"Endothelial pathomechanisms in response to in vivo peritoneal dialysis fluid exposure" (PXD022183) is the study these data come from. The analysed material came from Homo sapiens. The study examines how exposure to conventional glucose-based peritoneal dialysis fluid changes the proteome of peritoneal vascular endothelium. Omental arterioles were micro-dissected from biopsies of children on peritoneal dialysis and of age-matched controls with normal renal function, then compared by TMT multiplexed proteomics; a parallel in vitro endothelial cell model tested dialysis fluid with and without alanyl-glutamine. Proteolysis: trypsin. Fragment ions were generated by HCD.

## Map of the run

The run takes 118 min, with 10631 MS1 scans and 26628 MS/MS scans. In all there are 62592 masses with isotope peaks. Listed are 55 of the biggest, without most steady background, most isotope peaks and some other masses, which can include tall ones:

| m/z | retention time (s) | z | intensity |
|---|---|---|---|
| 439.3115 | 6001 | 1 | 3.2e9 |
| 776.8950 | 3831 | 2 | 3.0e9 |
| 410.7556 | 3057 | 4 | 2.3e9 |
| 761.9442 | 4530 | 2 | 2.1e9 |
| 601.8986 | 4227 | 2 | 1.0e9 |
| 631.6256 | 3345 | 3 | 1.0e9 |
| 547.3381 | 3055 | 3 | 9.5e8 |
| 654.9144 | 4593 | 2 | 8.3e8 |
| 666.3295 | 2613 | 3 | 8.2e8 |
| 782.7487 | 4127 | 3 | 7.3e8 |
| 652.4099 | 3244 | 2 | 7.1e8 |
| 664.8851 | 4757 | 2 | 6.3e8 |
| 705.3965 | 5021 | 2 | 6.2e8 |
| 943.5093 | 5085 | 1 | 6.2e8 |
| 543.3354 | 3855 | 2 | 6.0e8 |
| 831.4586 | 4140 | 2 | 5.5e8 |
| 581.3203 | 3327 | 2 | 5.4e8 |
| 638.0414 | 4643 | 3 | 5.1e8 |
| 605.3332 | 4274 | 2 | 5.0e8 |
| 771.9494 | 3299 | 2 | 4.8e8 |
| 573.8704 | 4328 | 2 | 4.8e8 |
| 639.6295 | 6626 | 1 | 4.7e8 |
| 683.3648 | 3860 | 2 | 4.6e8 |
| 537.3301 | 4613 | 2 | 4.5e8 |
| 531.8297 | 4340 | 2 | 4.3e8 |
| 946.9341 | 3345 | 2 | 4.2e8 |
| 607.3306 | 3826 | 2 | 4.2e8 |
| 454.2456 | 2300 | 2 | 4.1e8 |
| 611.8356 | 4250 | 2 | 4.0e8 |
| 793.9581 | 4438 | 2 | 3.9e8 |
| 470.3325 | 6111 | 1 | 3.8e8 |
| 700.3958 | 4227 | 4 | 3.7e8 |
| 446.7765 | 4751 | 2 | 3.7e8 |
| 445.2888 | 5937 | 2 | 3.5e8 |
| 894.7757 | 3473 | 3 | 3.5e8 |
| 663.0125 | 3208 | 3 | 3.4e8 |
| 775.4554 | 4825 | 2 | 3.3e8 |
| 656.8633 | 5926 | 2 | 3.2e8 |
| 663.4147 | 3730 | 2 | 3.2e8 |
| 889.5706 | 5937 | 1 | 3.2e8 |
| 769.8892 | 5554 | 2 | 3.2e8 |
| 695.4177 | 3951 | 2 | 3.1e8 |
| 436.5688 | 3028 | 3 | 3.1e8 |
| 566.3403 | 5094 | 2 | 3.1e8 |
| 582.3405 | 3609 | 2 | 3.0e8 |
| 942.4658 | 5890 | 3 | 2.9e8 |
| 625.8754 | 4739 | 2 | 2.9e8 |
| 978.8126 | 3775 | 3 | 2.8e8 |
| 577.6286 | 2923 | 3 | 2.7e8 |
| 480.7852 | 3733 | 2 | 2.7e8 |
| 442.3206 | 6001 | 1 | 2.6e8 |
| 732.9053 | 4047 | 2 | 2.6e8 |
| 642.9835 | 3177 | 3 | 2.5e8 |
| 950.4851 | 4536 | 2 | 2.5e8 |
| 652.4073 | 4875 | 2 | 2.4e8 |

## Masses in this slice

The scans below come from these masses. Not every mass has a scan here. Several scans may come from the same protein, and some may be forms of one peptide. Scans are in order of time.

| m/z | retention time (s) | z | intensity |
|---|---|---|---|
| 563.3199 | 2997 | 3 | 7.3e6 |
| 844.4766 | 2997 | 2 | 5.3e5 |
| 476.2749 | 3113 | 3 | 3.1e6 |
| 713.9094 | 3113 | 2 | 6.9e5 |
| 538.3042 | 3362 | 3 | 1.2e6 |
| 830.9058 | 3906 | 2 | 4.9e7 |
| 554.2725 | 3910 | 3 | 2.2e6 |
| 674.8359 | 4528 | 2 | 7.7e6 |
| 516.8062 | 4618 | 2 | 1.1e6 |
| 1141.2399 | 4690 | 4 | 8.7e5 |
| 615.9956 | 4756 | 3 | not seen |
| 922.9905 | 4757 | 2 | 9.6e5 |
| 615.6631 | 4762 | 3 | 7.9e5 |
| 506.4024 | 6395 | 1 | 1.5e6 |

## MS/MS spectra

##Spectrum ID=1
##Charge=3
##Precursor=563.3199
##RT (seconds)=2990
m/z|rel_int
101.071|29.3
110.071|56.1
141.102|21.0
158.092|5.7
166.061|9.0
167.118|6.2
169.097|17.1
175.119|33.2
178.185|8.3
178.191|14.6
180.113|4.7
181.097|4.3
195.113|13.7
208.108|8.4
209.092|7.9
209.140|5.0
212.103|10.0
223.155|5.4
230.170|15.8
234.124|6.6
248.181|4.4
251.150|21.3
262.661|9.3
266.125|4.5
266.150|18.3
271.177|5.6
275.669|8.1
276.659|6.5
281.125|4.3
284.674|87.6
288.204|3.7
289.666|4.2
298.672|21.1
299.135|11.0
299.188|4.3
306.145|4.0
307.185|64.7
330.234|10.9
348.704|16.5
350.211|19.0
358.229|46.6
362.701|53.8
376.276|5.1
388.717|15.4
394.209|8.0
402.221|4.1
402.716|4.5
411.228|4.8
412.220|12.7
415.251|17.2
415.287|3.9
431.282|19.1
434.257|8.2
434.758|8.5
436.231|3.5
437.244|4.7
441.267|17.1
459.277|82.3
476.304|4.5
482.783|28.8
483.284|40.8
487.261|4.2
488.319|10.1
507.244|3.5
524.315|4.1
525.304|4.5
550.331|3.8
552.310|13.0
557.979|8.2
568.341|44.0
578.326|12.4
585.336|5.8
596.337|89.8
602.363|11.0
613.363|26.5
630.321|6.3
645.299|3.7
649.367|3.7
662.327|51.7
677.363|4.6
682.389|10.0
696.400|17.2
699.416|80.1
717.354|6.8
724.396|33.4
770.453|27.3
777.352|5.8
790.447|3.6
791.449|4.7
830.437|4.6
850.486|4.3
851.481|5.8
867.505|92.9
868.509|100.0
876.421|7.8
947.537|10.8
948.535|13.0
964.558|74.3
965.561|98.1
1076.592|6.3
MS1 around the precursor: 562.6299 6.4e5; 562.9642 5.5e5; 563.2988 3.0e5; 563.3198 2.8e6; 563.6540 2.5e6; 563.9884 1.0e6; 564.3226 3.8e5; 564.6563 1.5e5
Fragment annotation: Imm-Q (101.071) | Imm-H (110.071) | internal-PA-CO (141.102) | y(1)-NH3 (158.092) | internal-PP-CO (167.118) | internal-PA (169.097) | y(1) (175.119) | internal-PP (195.113) | internal-PN (212.103) | cleaved tag (230.170) | internal-HQ (266.125) | internal-PPA (266.150) | y(2)-NH3 (271.177) | internal-PNS-H2O (281.125) | y(2) (288.204) | b(3)-H2O(2+) (289.666) | b(3)(2+) (298.672) | internal-PNS (299.135) | a(1) (330.234) | y(6)(2+) (350.211) | b(1) (358.229) | b(4)(2+) (362.701) | internal-QPPA (394.209) | b(5)-H2O(2+) (402.221) | b(5)-NH3(2+) (402.716) | b(5)(2+) (411.228) | internal-PNSL (412.220) | a(2) (431.282) | y(8)(2+) (434.257) | y(8)(2+) iso1 (434.758) | b(2)-H2O (441.267) | b(2) (459.277) | y(9)(2+) (482.783) | y(4) (488.319) | internal-PNSLI (525.304) | a(3) (568.341) | b(3)-H2O (578.326) | y(5)-NH3 (585.336) | b(3) (596.337) | y(5) (602.363) | y(6)-NH3 (682.389) | a(4) (696.400) | y(6) (699.416) | b(4) (724.396) | y(7) (770.453) | y(8)-NH3 (850.486) | y(8) (867.505) | y(8) iso1 (868.509) | y(9)-NH3 (947.537) | y(9)-NH3 iso1 (948.535) | y(9) (964.558)
Candidate: [TMT6plex]-QTHQPPAPNSLIR
Confidence: very high, 99%
Source protein: Complement C1q subcomponent subunit C (C1QC, P02747)

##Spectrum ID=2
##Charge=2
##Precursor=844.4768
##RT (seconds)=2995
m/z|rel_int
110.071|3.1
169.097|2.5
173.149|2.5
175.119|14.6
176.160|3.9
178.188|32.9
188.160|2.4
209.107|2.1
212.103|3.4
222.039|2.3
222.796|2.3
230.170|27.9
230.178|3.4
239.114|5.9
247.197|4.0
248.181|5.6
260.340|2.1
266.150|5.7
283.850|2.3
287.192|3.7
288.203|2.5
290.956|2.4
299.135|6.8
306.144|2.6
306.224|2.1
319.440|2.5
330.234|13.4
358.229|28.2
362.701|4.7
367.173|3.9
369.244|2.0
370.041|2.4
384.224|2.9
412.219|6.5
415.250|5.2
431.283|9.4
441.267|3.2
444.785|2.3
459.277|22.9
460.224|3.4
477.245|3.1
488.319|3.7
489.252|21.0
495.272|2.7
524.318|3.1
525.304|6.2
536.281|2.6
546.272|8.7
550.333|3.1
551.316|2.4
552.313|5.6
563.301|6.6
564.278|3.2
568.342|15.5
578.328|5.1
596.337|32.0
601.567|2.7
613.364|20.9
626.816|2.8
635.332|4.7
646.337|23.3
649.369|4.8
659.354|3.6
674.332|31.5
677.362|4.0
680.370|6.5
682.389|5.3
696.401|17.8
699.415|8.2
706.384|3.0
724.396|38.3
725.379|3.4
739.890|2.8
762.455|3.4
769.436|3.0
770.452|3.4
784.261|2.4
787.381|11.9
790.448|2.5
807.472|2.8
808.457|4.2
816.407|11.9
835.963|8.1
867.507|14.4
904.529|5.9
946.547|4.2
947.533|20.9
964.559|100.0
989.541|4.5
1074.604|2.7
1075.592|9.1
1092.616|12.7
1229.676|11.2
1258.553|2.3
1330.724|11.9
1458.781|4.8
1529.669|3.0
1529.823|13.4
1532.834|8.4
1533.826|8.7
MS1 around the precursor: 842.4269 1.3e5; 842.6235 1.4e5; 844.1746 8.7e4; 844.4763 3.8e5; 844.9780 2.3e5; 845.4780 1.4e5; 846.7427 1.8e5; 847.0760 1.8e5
Same neutral mass as scan 1, in a different charge state and at about the same time. Shared peaks include scan 1's b(4), y(1), y(2), y(4), y(6), y(7), y(8) and y(9).
Fragment annotation: Imm-H (110.071) | internal-PA (169.097) | y(1) (175.119) | internal-PN (212.103) | cleaved tag (230.170) | internal-TH (239.114) | internal-PPA (266.150) | y(2) (288.203) | internal-PNS (299.135) | a(1) (330.234) | b(1) (358.229) | internal-THQ (367.173) | internal-PNSL (412.219) | a(2) (431.283) | b(2)-H2O (441.267) | b(2) (459.277) | internal-PPAPN (477.245) | y(4) (488.319) | b(7)(2+) (495.272) | internal-PNSLI (525.304) | internal-PPAPNS (564.278) | a(3) (568.342) | b(3)-H2O (578.328) | b(3) (596.337) | b(10)-H2O(2+) (635.332) | y(6)-NH3 (682.389) | a(4) (696.401) | y(6) (699.415) | b(4)-H2O (706.384) | b(4) (724.396) | y(7) (770.452) | parent-NH3(2+) (835.963) | y(8) (867.507) | y(9)-H2O (946.547) | y(9)-NH3 (947.533) | y(9) (964.559) | b(7) (989.541) | y(10)-H2O (1074.604) | y(10)-NH3 (1075.592) | y(10) (1092.616) | y(11) (1229.676) | y(12) (1330.724)
Candidate: [TMT6plex]-QTHQPPAPNSLIR
Confidence: very high, 99%
Source protein: Complement C1q subcomponent subunit C (C1QC, P02747)

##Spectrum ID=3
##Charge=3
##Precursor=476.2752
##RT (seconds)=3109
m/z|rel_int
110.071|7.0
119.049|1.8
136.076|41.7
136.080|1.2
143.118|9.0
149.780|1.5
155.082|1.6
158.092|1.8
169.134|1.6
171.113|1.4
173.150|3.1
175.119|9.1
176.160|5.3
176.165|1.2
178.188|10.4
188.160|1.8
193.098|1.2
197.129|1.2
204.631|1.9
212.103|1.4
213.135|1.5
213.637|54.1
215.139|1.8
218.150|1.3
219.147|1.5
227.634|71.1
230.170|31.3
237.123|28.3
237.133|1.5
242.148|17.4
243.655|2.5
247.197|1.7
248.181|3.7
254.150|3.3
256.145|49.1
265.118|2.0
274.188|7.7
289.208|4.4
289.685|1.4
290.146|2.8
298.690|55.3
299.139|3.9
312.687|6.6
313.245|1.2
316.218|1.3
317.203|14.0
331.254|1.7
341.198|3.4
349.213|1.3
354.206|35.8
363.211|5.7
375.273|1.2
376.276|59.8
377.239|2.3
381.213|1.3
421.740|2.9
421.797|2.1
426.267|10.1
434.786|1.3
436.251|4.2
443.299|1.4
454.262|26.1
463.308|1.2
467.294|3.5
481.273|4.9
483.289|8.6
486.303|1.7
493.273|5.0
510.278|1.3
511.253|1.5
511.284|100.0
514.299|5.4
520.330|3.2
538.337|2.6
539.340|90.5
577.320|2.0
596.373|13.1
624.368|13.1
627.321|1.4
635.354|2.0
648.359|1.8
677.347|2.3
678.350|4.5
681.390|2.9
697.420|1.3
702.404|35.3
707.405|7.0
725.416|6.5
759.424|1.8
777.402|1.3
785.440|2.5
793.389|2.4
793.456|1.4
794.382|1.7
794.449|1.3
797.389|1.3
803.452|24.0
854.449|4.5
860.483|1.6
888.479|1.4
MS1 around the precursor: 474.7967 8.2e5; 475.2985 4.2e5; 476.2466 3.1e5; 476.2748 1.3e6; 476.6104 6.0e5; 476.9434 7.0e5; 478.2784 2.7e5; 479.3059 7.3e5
Fragment annotation: Imm-H (110.071) | Imm-Y (136.076) | internal-GI-CO (143.118) | internal-GI (171.113) | internal-IT-H2O (197.129) | internal-IT (215.139) | b(2)(2+) (227.634) | cleaved tag (230.170) | internal-TY-CO (237.123) | b(3)(2+) (256.145) | internal-TY (265.118) | a(1) (289.208) | b(4)(2+) (312.687) | b(1) (317.203) | b(5)-H2O(2+) (354.206) | b(5)(2+) (363.211) | y(1) (376.276) | a(2) (426.267) | b(2)-H2O (436.251) | b(2) (454.262) | a(3) (483.289) | b(3)-H2O (493.273) | b(3) (511.284) | y(2) (539.340) | a(4) (596.373) | b(4) (624.368) | a(5) (697.420) | y(3) (702.404) | b(5)-H2O (707.405) | b(5) (725.416) | y(4)-H2O (785.440) | y(4) (803.452) | a(6) (860.483) | b(6) (888.479)
Candidate: [TMT6plex]-SHGITYYK[TMT6plex]
Confidence: very high, 99%
Source protein: Ceruloplasmin (CP, P00450)

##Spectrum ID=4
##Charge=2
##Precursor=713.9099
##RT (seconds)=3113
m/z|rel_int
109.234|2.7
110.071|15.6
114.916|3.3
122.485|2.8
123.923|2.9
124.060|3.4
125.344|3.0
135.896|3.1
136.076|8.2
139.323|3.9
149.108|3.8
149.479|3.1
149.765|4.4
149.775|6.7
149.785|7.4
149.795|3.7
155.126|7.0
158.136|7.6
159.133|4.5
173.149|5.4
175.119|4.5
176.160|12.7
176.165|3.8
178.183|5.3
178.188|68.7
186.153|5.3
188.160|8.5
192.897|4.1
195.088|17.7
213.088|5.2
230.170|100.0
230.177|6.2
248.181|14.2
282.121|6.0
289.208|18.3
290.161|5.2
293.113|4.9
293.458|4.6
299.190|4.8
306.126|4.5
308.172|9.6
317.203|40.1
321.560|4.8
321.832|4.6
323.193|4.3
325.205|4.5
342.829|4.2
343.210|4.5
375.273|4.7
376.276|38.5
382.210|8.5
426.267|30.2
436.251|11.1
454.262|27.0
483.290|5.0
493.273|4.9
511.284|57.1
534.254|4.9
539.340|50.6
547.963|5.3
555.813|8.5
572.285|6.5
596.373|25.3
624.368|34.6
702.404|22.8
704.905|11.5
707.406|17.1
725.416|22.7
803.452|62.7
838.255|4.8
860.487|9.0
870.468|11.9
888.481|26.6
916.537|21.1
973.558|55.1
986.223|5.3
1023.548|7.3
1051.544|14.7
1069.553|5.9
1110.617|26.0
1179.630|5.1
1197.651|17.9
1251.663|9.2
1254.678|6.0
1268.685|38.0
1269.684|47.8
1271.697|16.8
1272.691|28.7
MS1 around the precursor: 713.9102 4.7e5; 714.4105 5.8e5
The same neutral mass as scan 3, in a different charge state and at about the same time. Shared peaks include scan 3's b(3), b(4), b(5), b(6), y(1), y(2), y(3) and y(4).
Fragment annotation: Imm-H (110.071) | Imm-Y (136.076) | internal-HG (195.088) | cleaved tag (230.170) | a(1) (289.208) | internal-HGI (308.172) | b(1) (317.203) | y(1) (376.276) | a(2) (426.267) | b(2)-H2O (436.251) | b(2) (454.262) | a(3) (483.290) | b(3)-H2O (493.273) | b(3) (511.284) | y(2) (539.340) | y(7)(2+) (555.813) | a(4) (596.373) | b(4) (624.368) | y(3) (702.404) | parent-H2O(2+) (704.905) | b(5)-H2O (707.406) | b(5) (725.416) | y(4) (803.452) | a(6) (860.487) | b(6)-H2O (870.468) | b(6) (888.481) | y(5) (916.537) | y(6) (973.558) | a(7) (1023.548) | b(7) (1051.544) | y(7) (1110.617)
Candidate: [TMT6plex]-SHGITYYK[TMT6plex]
Confidence: very high, 99%
Source protein: Ceruloplasmin (CP, P00450)

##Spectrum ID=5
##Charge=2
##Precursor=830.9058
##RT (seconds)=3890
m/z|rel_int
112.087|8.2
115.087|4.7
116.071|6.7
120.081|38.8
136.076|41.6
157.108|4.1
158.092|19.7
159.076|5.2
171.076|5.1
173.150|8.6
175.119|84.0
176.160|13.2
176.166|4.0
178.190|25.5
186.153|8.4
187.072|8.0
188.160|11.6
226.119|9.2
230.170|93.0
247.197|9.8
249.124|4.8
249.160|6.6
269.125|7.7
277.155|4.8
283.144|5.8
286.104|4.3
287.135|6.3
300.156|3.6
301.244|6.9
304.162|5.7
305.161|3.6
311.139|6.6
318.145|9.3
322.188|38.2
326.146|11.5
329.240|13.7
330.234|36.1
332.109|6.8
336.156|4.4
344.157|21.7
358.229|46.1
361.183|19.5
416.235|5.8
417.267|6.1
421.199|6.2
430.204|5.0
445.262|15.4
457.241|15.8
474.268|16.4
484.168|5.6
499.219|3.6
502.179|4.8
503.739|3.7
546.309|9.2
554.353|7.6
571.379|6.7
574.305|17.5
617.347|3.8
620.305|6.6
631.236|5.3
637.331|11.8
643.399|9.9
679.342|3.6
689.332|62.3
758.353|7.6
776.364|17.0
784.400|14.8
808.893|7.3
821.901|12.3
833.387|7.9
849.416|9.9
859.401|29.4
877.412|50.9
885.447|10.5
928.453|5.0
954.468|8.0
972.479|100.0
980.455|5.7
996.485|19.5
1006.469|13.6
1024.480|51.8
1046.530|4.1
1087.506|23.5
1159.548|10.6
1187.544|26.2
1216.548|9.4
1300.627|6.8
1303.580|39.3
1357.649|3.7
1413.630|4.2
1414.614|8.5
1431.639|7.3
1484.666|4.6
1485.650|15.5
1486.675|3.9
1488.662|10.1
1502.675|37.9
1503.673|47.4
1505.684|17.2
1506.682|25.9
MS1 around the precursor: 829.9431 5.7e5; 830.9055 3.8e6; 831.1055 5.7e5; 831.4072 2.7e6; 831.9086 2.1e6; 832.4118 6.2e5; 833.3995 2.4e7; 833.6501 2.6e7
Fragment annotation: Imm-R-NH3 (112.087) | Imm-F (120.081) | Imm-Y (136.076) | y(1)-H2O (157.108) | y(1)-NH3 (158.092) | internal-GE-CO (159.076) | y(1) (175.119) | internal-GE (187.072) | cleaved tag (230.170) | internal-TF (249.124) | internal-YL-CO (249.160) | internal-YL (277.155) | internal-FY-CO (283.144) | y(2)-NH3 (287.135) | internal-LGE (300.156) | y(2) (304.162) | internal-FY (311.139) | internal-STF-H2O (318.145) | a(1) (330.234) | internal-SED (332.109) | internal-STF (336.156) | y(3)-NH3 (344.157) | b(1) (358.229) | y(3) (361.183) | a(2) (417.267) | b(2) (445.262) | y(4)-NH3 (457.241) | y(4) (474.268) | internal-STFY (499.219) | a(3) (546.309) | b(3) (574.305) | y(5)-NH3 (620.305) | y(5) (637.331) | b(4) (689.332) | b(5)-H2O (758.353) | b(5) (776.364) | y(6) (784.400) | parent-H2O(2+) (821.901) | a(6) (849.416) | b(6)-H2O (859.401) | b(6) (877.412) | y(7) (885.447) | y(8)-H2O (954.468) | y(8) (972.479) | a(7) (996.485) | b(7)-H2O (1006.469) | b(7) (1024.480) | y(9) (1087.506) | a(8) (1159.548) | b(8) (1187.544) | y(10) (1216.548) | b(9) (1300.627) | y(11) (1303.580) | b(10) (1357.649)
Candidate: [TMT6plex]-QSEDSTFYLGER
Confidence: very high, 99%
Source protein: Ceruloplasmin (CP, P00450)

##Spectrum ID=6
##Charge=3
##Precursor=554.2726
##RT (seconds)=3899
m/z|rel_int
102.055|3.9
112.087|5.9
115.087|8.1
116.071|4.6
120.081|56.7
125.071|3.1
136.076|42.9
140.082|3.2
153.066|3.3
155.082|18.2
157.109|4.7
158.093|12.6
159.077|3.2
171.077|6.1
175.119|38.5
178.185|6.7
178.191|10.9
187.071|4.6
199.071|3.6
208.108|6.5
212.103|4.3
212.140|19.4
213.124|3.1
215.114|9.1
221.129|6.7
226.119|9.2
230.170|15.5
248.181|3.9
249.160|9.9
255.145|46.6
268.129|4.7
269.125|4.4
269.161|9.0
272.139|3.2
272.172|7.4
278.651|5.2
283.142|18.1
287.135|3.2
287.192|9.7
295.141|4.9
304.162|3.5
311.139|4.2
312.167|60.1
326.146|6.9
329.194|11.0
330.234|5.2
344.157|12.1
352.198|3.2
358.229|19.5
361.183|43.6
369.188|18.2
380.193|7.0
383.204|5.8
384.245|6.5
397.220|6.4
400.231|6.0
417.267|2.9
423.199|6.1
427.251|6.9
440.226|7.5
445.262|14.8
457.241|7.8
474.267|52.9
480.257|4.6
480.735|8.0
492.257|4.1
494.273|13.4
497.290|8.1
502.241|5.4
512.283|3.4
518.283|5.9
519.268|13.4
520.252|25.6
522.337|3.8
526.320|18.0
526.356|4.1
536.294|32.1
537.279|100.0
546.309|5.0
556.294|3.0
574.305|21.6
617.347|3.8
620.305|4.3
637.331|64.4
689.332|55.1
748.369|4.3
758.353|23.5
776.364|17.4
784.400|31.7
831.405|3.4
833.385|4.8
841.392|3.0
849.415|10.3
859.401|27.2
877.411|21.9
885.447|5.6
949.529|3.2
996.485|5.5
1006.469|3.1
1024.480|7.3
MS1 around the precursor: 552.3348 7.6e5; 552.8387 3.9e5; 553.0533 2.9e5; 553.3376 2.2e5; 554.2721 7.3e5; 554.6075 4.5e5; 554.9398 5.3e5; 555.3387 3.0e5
Same neutral mass as scan 5, in a different charge state and at about the same time. Shared peaks include scan 5's b(7), y(1), y(2), y(3), y(4), y(5), y(6) and y(7).
Fragment annotation: Imm-E (102.055) | Imm-R-NH3 (112.087) | Imm-F (120.081) | Imm-Y (136.076) | y(1)-H2O (157.109) | y(1)-NH3 (158.093) | internal-GE-CO (159.077) | y(1) (175.119) | internal-GE (187.071) | cleaved tag (230.170) | internal-FY-CO (283.142) | y(2)-NH3 (287.135) | y(2) (304.162) | internal-FY (311.139) | a(1) (330.234) | y(3)-NH3 (344.157) | b(1) (358.229) | y(3) (361.183) | a(2) (417.267) | b(2)-H2O (427.251) | b(2) (445.262) | y(4)-NH3 (457.241) | y(4) (474.267) | a(3) (546.309) | b(3)-H2O (556.294) | b(3) (574.305) | y(5)-NH3 (620.305) | y(5) (637.331) | b(4) (689.332) | a(5) (748.369) | b(5)-H2O (758.353) | b(5) (776.364) | y(6) (784.400) | a(6) (849.415) | b(6)-H2O (859.401) | b(6) (877.411) | y(7) (885.447) | a(7) (996.485) | b(7)-H2O (1006.469) | b(7) (1024.480)
Candidate: [TMT6plex]-QSEDSTFYLGER
Confidence: very high, 99%
Source protein: Ceruloplasmin (CP, P00450)

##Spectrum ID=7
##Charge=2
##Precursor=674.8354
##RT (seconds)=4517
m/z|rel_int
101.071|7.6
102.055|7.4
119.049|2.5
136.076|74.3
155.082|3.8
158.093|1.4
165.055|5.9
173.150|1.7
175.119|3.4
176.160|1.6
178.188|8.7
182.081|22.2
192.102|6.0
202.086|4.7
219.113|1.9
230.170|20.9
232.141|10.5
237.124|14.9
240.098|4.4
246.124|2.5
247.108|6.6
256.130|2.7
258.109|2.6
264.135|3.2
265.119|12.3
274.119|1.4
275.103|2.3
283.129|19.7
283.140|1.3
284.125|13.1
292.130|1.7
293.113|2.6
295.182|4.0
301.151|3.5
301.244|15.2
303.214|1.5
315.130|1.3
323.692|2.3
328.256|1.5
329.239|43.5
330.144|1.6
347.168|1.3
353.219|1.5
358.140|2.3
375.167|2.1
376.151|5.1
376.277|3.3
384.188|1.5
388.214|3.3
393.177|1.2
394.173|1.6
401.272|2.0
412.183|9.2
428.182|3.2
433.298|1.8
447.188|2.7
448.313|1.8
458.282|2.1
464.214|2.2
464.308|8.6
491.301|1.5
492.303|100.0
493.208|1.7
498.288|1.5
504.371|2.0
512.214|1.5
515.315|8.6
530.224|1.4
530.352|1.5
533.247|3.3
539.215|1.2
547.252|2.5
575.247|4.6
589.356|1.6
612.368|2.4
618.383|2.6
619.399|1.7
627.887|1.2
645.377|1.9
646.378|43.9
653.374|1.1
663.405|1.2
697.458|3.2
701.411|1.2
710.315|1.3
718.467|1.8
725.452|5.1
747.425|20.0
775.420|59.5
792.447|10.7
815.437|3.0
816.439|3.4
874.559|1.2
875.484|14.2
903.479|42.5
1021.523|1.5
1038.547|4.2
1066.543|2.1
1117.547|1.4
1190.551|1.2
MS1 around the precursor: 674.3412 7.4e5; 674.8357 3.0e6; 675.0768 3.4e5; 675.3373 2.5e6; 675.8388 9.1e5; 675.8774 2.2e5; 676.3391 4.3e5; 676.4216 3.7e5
Fragment annotation: Imm-Q (101.071) | Imm-E (102.055) | Imm-Y (136.076) | internal-PG (155.082) | y(1) (182.081) | cleaved tag (230.170) | internal-EQ-H2O (240.098) | internal-EQ (258.109) | internal-QY-CO (264.135) | y(2)-H2O (265.119) | y(2) (283.129) | internal-PGE (284.125) | internal-QY (292.130) | a(1) (301.244) | internal-GEQ (315.130) | b(1) (329.239) | internal-QYT-H2O (375.167) | internal-QYT (393.177) | internal-PGEQ (412.183) | y(3)-H2O (428.182) | internal-YPGE (447.188) | a(2) (464.308) | b(2) (492.303) | internal-PGEQY (575.247) | b(3) (589.356) | a(4) (618.383) | b(4) (646.378) | a(5) (747.425) | b(5) (775.420) | a(6) (875.484) | b(6) (903.479) | a(7) (1038.547) | b(7) (1066.543)
Candidate: [TMT6plex]-VYPGEQYTY
Confidence: very high, 99%
Source protein: Ceruloplasmin (CP, P00450)

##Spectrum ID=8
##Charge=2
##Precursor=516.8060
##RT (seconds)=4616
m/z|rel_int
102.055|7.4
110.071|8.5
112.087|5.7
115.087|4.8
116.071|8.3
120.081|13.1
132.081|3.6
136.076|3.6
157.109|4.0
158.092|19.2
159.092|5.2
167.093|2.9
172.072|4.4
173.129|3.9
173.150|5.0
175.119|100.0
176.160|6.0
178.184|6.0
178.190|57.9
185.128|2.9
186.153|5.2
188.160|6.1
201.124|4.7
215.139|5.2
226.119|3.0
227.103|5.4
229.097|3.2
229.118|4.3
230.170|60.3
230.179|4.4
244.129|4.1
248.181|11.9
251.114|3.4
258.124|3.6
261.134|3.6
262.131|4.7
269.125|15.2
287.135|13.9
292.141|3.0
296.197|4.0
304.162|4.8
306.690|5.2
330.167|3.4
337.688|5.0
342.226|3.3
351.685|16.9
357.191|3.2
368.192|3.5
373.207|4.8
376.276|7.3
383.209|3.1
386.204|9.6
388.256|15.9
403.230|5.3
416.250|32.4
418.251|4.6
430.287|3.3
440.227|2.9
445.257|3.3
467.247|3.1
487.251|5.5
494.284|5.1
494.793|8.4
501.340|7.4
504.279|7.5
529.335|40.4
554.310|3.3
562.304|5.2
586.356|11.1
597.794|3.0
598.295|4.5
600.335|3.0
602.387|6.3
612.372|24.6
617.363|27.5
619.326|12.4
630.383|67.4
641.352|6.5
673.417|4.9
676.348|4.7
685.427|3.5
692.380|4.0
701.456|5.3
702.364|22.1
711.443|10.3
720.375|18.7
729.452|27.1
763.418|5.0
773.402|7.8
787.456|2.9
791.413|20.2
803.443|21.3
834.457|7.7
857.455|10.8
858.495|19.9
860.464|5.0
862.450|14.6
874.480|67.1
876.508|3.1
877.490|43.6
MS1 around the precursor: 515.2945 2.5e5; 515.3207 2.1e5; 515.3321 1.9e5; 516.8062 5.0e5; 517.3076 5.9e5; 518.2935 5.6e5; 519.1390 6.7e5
Fragment annotation: none
Candidate: no reliable match

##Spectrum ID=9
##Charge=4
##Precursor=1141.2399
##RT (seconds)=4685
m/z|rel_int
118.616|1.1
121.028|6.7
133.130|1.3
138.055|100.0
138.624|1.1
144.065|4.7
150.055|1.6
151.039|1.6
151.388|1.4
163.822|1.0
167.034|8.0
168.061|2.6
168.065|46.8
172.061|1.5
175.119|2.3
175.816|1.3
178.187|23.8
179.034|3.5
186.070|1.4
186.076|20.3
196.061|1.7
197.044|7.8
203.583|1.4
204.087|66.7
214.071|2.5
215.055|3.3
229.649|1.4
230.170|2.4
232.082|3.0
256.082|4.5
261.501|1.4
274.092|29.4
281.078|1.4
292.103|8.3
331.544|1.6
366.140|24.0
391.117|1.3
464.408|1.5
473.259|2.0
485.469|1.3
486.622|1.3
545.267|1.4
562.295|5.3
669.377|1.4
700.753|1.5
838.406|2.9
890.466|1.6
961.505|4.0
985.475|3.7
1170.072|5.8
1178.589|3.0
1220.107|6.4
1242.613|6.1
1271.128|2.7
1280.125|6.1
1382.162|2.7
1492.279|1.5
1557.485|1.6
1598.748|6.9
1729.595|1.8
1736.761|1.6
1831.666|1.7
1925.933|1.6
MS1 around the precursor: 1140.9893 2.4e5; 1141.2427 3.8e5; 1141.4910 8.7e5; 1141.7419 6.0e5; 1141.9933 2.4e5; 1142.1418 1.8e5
Fragment annotation: oxonium HexNAc fragment (138.055) | oxonium HexNAc fragment (144.065) | oxonium HexNAc-2H2O (168.065) | y(1) (175.119) | oxonium HexNAc-H2O (186.076) | oxonium HexNAc (204.087) | cleaved tag (230.170) | oxonium NeuAc-H2O (274.092) | oxonium NeuAc (292.103) | oxonium HexHexNAc (366.140) | b(2) (473.259) | y(5)-NH3 (545.267) | y(5) (562.295) | b(4)-H2O (669.377) | y(7) (838.406) | y(8) (985.475) | Y0(2+) (1178.589) | y(11) (1242.613) | Y1(2+) (1280.125) | y(15) (1598.748)
Candidate: [TMT6plex]-EN[Glycan:HexNAc4Hex5NeuAc2]LTAPGSDSAVFFEQGTTR as its M+1 isotope
Confidence: high, 90%
Source protein: Ceruloplasmin (CP, P00450)

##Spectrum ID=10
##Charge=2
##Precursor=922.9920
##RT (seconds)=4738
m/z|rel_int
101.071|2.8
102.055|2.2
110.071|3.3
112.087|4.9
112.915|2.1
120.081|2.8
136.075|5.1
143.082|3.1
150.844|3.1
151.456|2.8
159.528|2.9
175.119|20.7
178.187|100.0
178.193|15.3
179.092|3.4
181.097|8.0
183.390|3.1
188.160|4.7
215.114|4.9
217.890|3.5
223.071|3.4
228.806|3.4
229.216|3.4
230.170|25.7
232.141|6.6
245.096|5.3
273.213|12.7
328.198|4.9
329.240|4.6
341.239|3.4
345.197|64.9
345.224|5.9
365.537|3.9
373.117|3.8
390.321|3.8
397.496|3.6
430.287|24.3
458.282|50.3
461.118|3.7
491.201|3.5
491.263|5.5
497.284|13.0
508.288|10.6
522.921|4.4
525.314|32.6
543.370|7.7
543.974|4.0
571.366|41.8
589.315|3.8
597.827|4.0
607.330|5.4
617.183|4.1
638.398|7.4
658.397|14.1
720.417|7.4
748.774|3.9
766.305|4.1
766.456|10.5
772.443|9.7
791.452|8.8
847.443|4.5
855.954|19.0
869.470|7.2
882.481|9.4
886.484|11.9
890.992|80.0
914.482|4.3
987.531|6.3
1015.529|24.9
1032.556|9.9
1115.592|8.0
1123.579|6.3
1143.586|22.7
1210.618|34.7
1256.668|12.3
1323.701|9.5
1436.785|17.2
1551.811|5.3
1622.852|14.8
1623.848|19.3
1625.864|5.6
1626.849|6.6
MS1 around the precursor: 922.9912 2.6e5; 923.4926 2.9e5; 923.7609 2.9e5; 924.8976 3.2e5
Fragment annotation: Imm-Q (101.071) | Imm-E (102.055) | Imm-R-NH3 (112.087) | y(1) (175.119) | y(2)-NH3 (215.114) | cleaved tag (230.170) | y(2) (232.141) | y(3)-NH3 (328.198) | b(1) (345.197) | y(3) (345.224) | a(2) (430.287) | b(2) (458.282) | y(5)-CH4SO (525.314) | a(3) (543.370) | b(3) (571.366) | y(5) (589.315) | y(6)-CH4SO (638.398) | b(4) (658.397) | y(7)-CH4SO (766.456) | b(5) (772.443) | b(6) (886.484) | parent-CH4SO(2+) (890.992) | parent-NH3(2+) (914.482) | a(7) (987.531) | b(7) (1015.529) | a(8) (1115.592) | y(10)-CH4SO (1123.579) | b(8) (1143.586) | y(11)-CH4SO (1210.618) | b(9) (1256.668) | y(12)-CH4SO (1323.701) | y(13)-CH4SO (1436.785)
Candidate: [TMT6plex]-DLISNNEQLPM[Oxidation]LGR
Confidence: very high, 99%
Source protein: HLA class II histocompatibility antigen gamma chain (CD74, P04233)

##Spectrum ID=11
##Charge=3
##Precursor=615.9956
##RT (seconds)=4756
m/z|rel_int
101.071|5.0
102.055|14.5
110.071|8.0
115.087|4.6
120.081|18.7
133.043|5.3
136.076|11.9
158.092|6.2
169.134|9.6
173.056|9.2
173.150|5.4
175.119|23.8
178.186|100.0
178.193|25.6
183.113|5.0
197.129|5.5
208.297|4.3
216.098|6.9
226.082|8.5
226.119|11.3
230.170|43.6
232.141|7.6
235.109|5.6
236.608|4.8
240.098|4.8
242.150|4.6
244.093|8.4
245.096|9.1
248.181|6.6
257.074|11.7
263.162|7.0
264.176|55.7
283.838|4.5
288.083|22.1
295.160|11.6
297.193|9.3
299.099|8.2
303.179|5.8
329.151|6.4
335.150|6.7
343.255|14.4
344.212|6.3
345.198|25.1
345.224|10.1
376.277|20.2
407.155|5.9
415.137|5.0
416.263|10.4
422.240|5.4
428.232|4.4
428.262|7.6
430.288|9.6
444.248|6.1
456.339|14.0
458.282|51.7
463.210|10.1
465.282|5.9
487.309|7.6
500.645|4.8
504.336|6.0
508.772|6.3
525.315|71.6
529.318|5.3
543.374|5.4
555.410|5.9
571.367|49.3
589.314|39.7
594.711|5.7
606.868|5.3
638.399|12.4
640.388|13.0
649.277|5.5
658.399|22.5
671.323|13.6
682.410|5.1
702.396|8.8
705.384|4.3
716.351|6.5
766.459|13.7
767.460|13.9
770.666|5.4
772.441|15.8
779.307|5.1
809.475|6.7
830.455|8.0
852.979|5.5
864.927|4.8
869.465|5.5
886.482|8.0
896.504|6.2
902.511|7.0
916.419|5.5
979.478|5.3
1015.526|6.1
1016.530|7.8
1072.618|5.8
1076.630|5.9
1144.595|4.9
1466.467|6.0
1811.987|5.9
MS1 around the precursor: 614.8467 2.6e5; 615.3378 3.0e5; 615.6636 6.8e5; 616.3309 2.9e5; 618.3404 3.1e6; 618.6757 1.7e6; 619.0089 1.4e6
Fragment annotation: Imm-Q (101.071) | Imm-E (102.055) | y(1)-NH3 (158.092) | y(1) (175.119) | cleaved tag (230.170) | y(2) (232.141) | y(5)-CH4SO(2+) (263.162) | y(5)(2+) (295.160) | b(1) (345.198) | y(3) (345.224) | y(4)-CH4SO (428.262) | a(2) (430.288) | b(2) (458.282) | y(5)-CH4SO (525.315) | a(3) (543.374) | b(3) (571.367) | y(5) (589.314) | y(6)-CH4SO (638.399) | b(4)-H2O (640.388) | b(4) (658.399) | y(6) (702.396) | y(7)-CH4SO (766.459) | y(7)-CH4SO iso1 (767.460) | b(5) (772.441) | y(7) (830.455) | b(6)-NH3 (869.465) | b(6) (886.482) | b(7) (1015.526) | b(7) iso1 (1016.530)
Candidate: [TMT6plex]-DLISNNEQLPM[Oxidation]LGR as its M+1 isotope
Confidence: moderate, 80%
Runners-up: [TMT6plex]-DLISNNEQLP[Oxidation]MLGR as its M+1 isotope - very low, 15%
The fragments leave the site open.
Source protein: HLA class II histocompatibility antigen gamma chain (CD74, P04233)

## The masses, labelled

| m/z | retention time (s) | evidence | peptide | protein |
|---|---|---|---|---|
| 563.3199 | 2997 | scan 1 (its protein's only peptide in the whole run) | [TMT6plex]-QTHQPPAPNSLIR | C1QC (rests on one peptide) |
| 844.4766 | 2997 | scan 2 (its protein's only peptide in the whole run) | [TMT6plex]-QTHQPPAPNSLIR | C1QC (rests on one peptide) |
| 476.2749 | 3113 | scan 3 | [TMT6plex]-SHGITYYK[TMT6plex] | CP |
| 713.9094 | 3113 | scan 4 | [TMT6plex]-SHGITYYK[TMT6plex] | CP |
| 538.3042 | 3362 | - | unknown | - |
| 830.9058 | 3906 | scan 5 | [TMT6plex]-QSEDSTFYLGER | CP |
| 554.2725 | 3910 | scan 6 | [TMT6plex]-QSEDSTFYLGER | CP |
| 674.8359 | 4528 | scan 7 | [TMT6plex]-VYPGEQYTY | CP |
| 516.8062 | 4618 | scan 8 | unknown | - |
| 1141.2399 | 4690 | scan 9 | [TMT6plex]-EN[Glycan:HexNAc4Hex5NeuAc2]LTAPGSDSAVFFEQGTTR as its M+1 isotope | CP |
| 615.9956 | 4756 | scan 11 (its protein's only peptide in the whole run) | [TMT6plex]-DLISNNEQLPM[Oxidation]LGR as its M+1 isotope (site uncertain) | CD74 (rests on one peptide) |
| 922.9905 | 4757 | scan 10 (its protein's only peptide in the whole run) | [TMT6plex]-DLISNNEQLPM[Oxidation]LGR | CD74 (rests on one peptide) |
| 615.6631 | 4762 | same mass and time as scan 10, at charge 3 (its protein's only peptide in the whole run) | [TMT6plex]-DLISNNEQLPM[Oxidation]LGR | CD74 (rests on one peptide) |
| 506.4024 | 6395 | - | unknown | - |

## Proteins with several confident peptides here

- Scans 3, 4, 5, 6, 7 and 9: 4 peptides of Ceruloplasmin (CP, P00450). These scans cover residues 121-128, 149-157, 396-415 and 721-732 of its 1065 residues.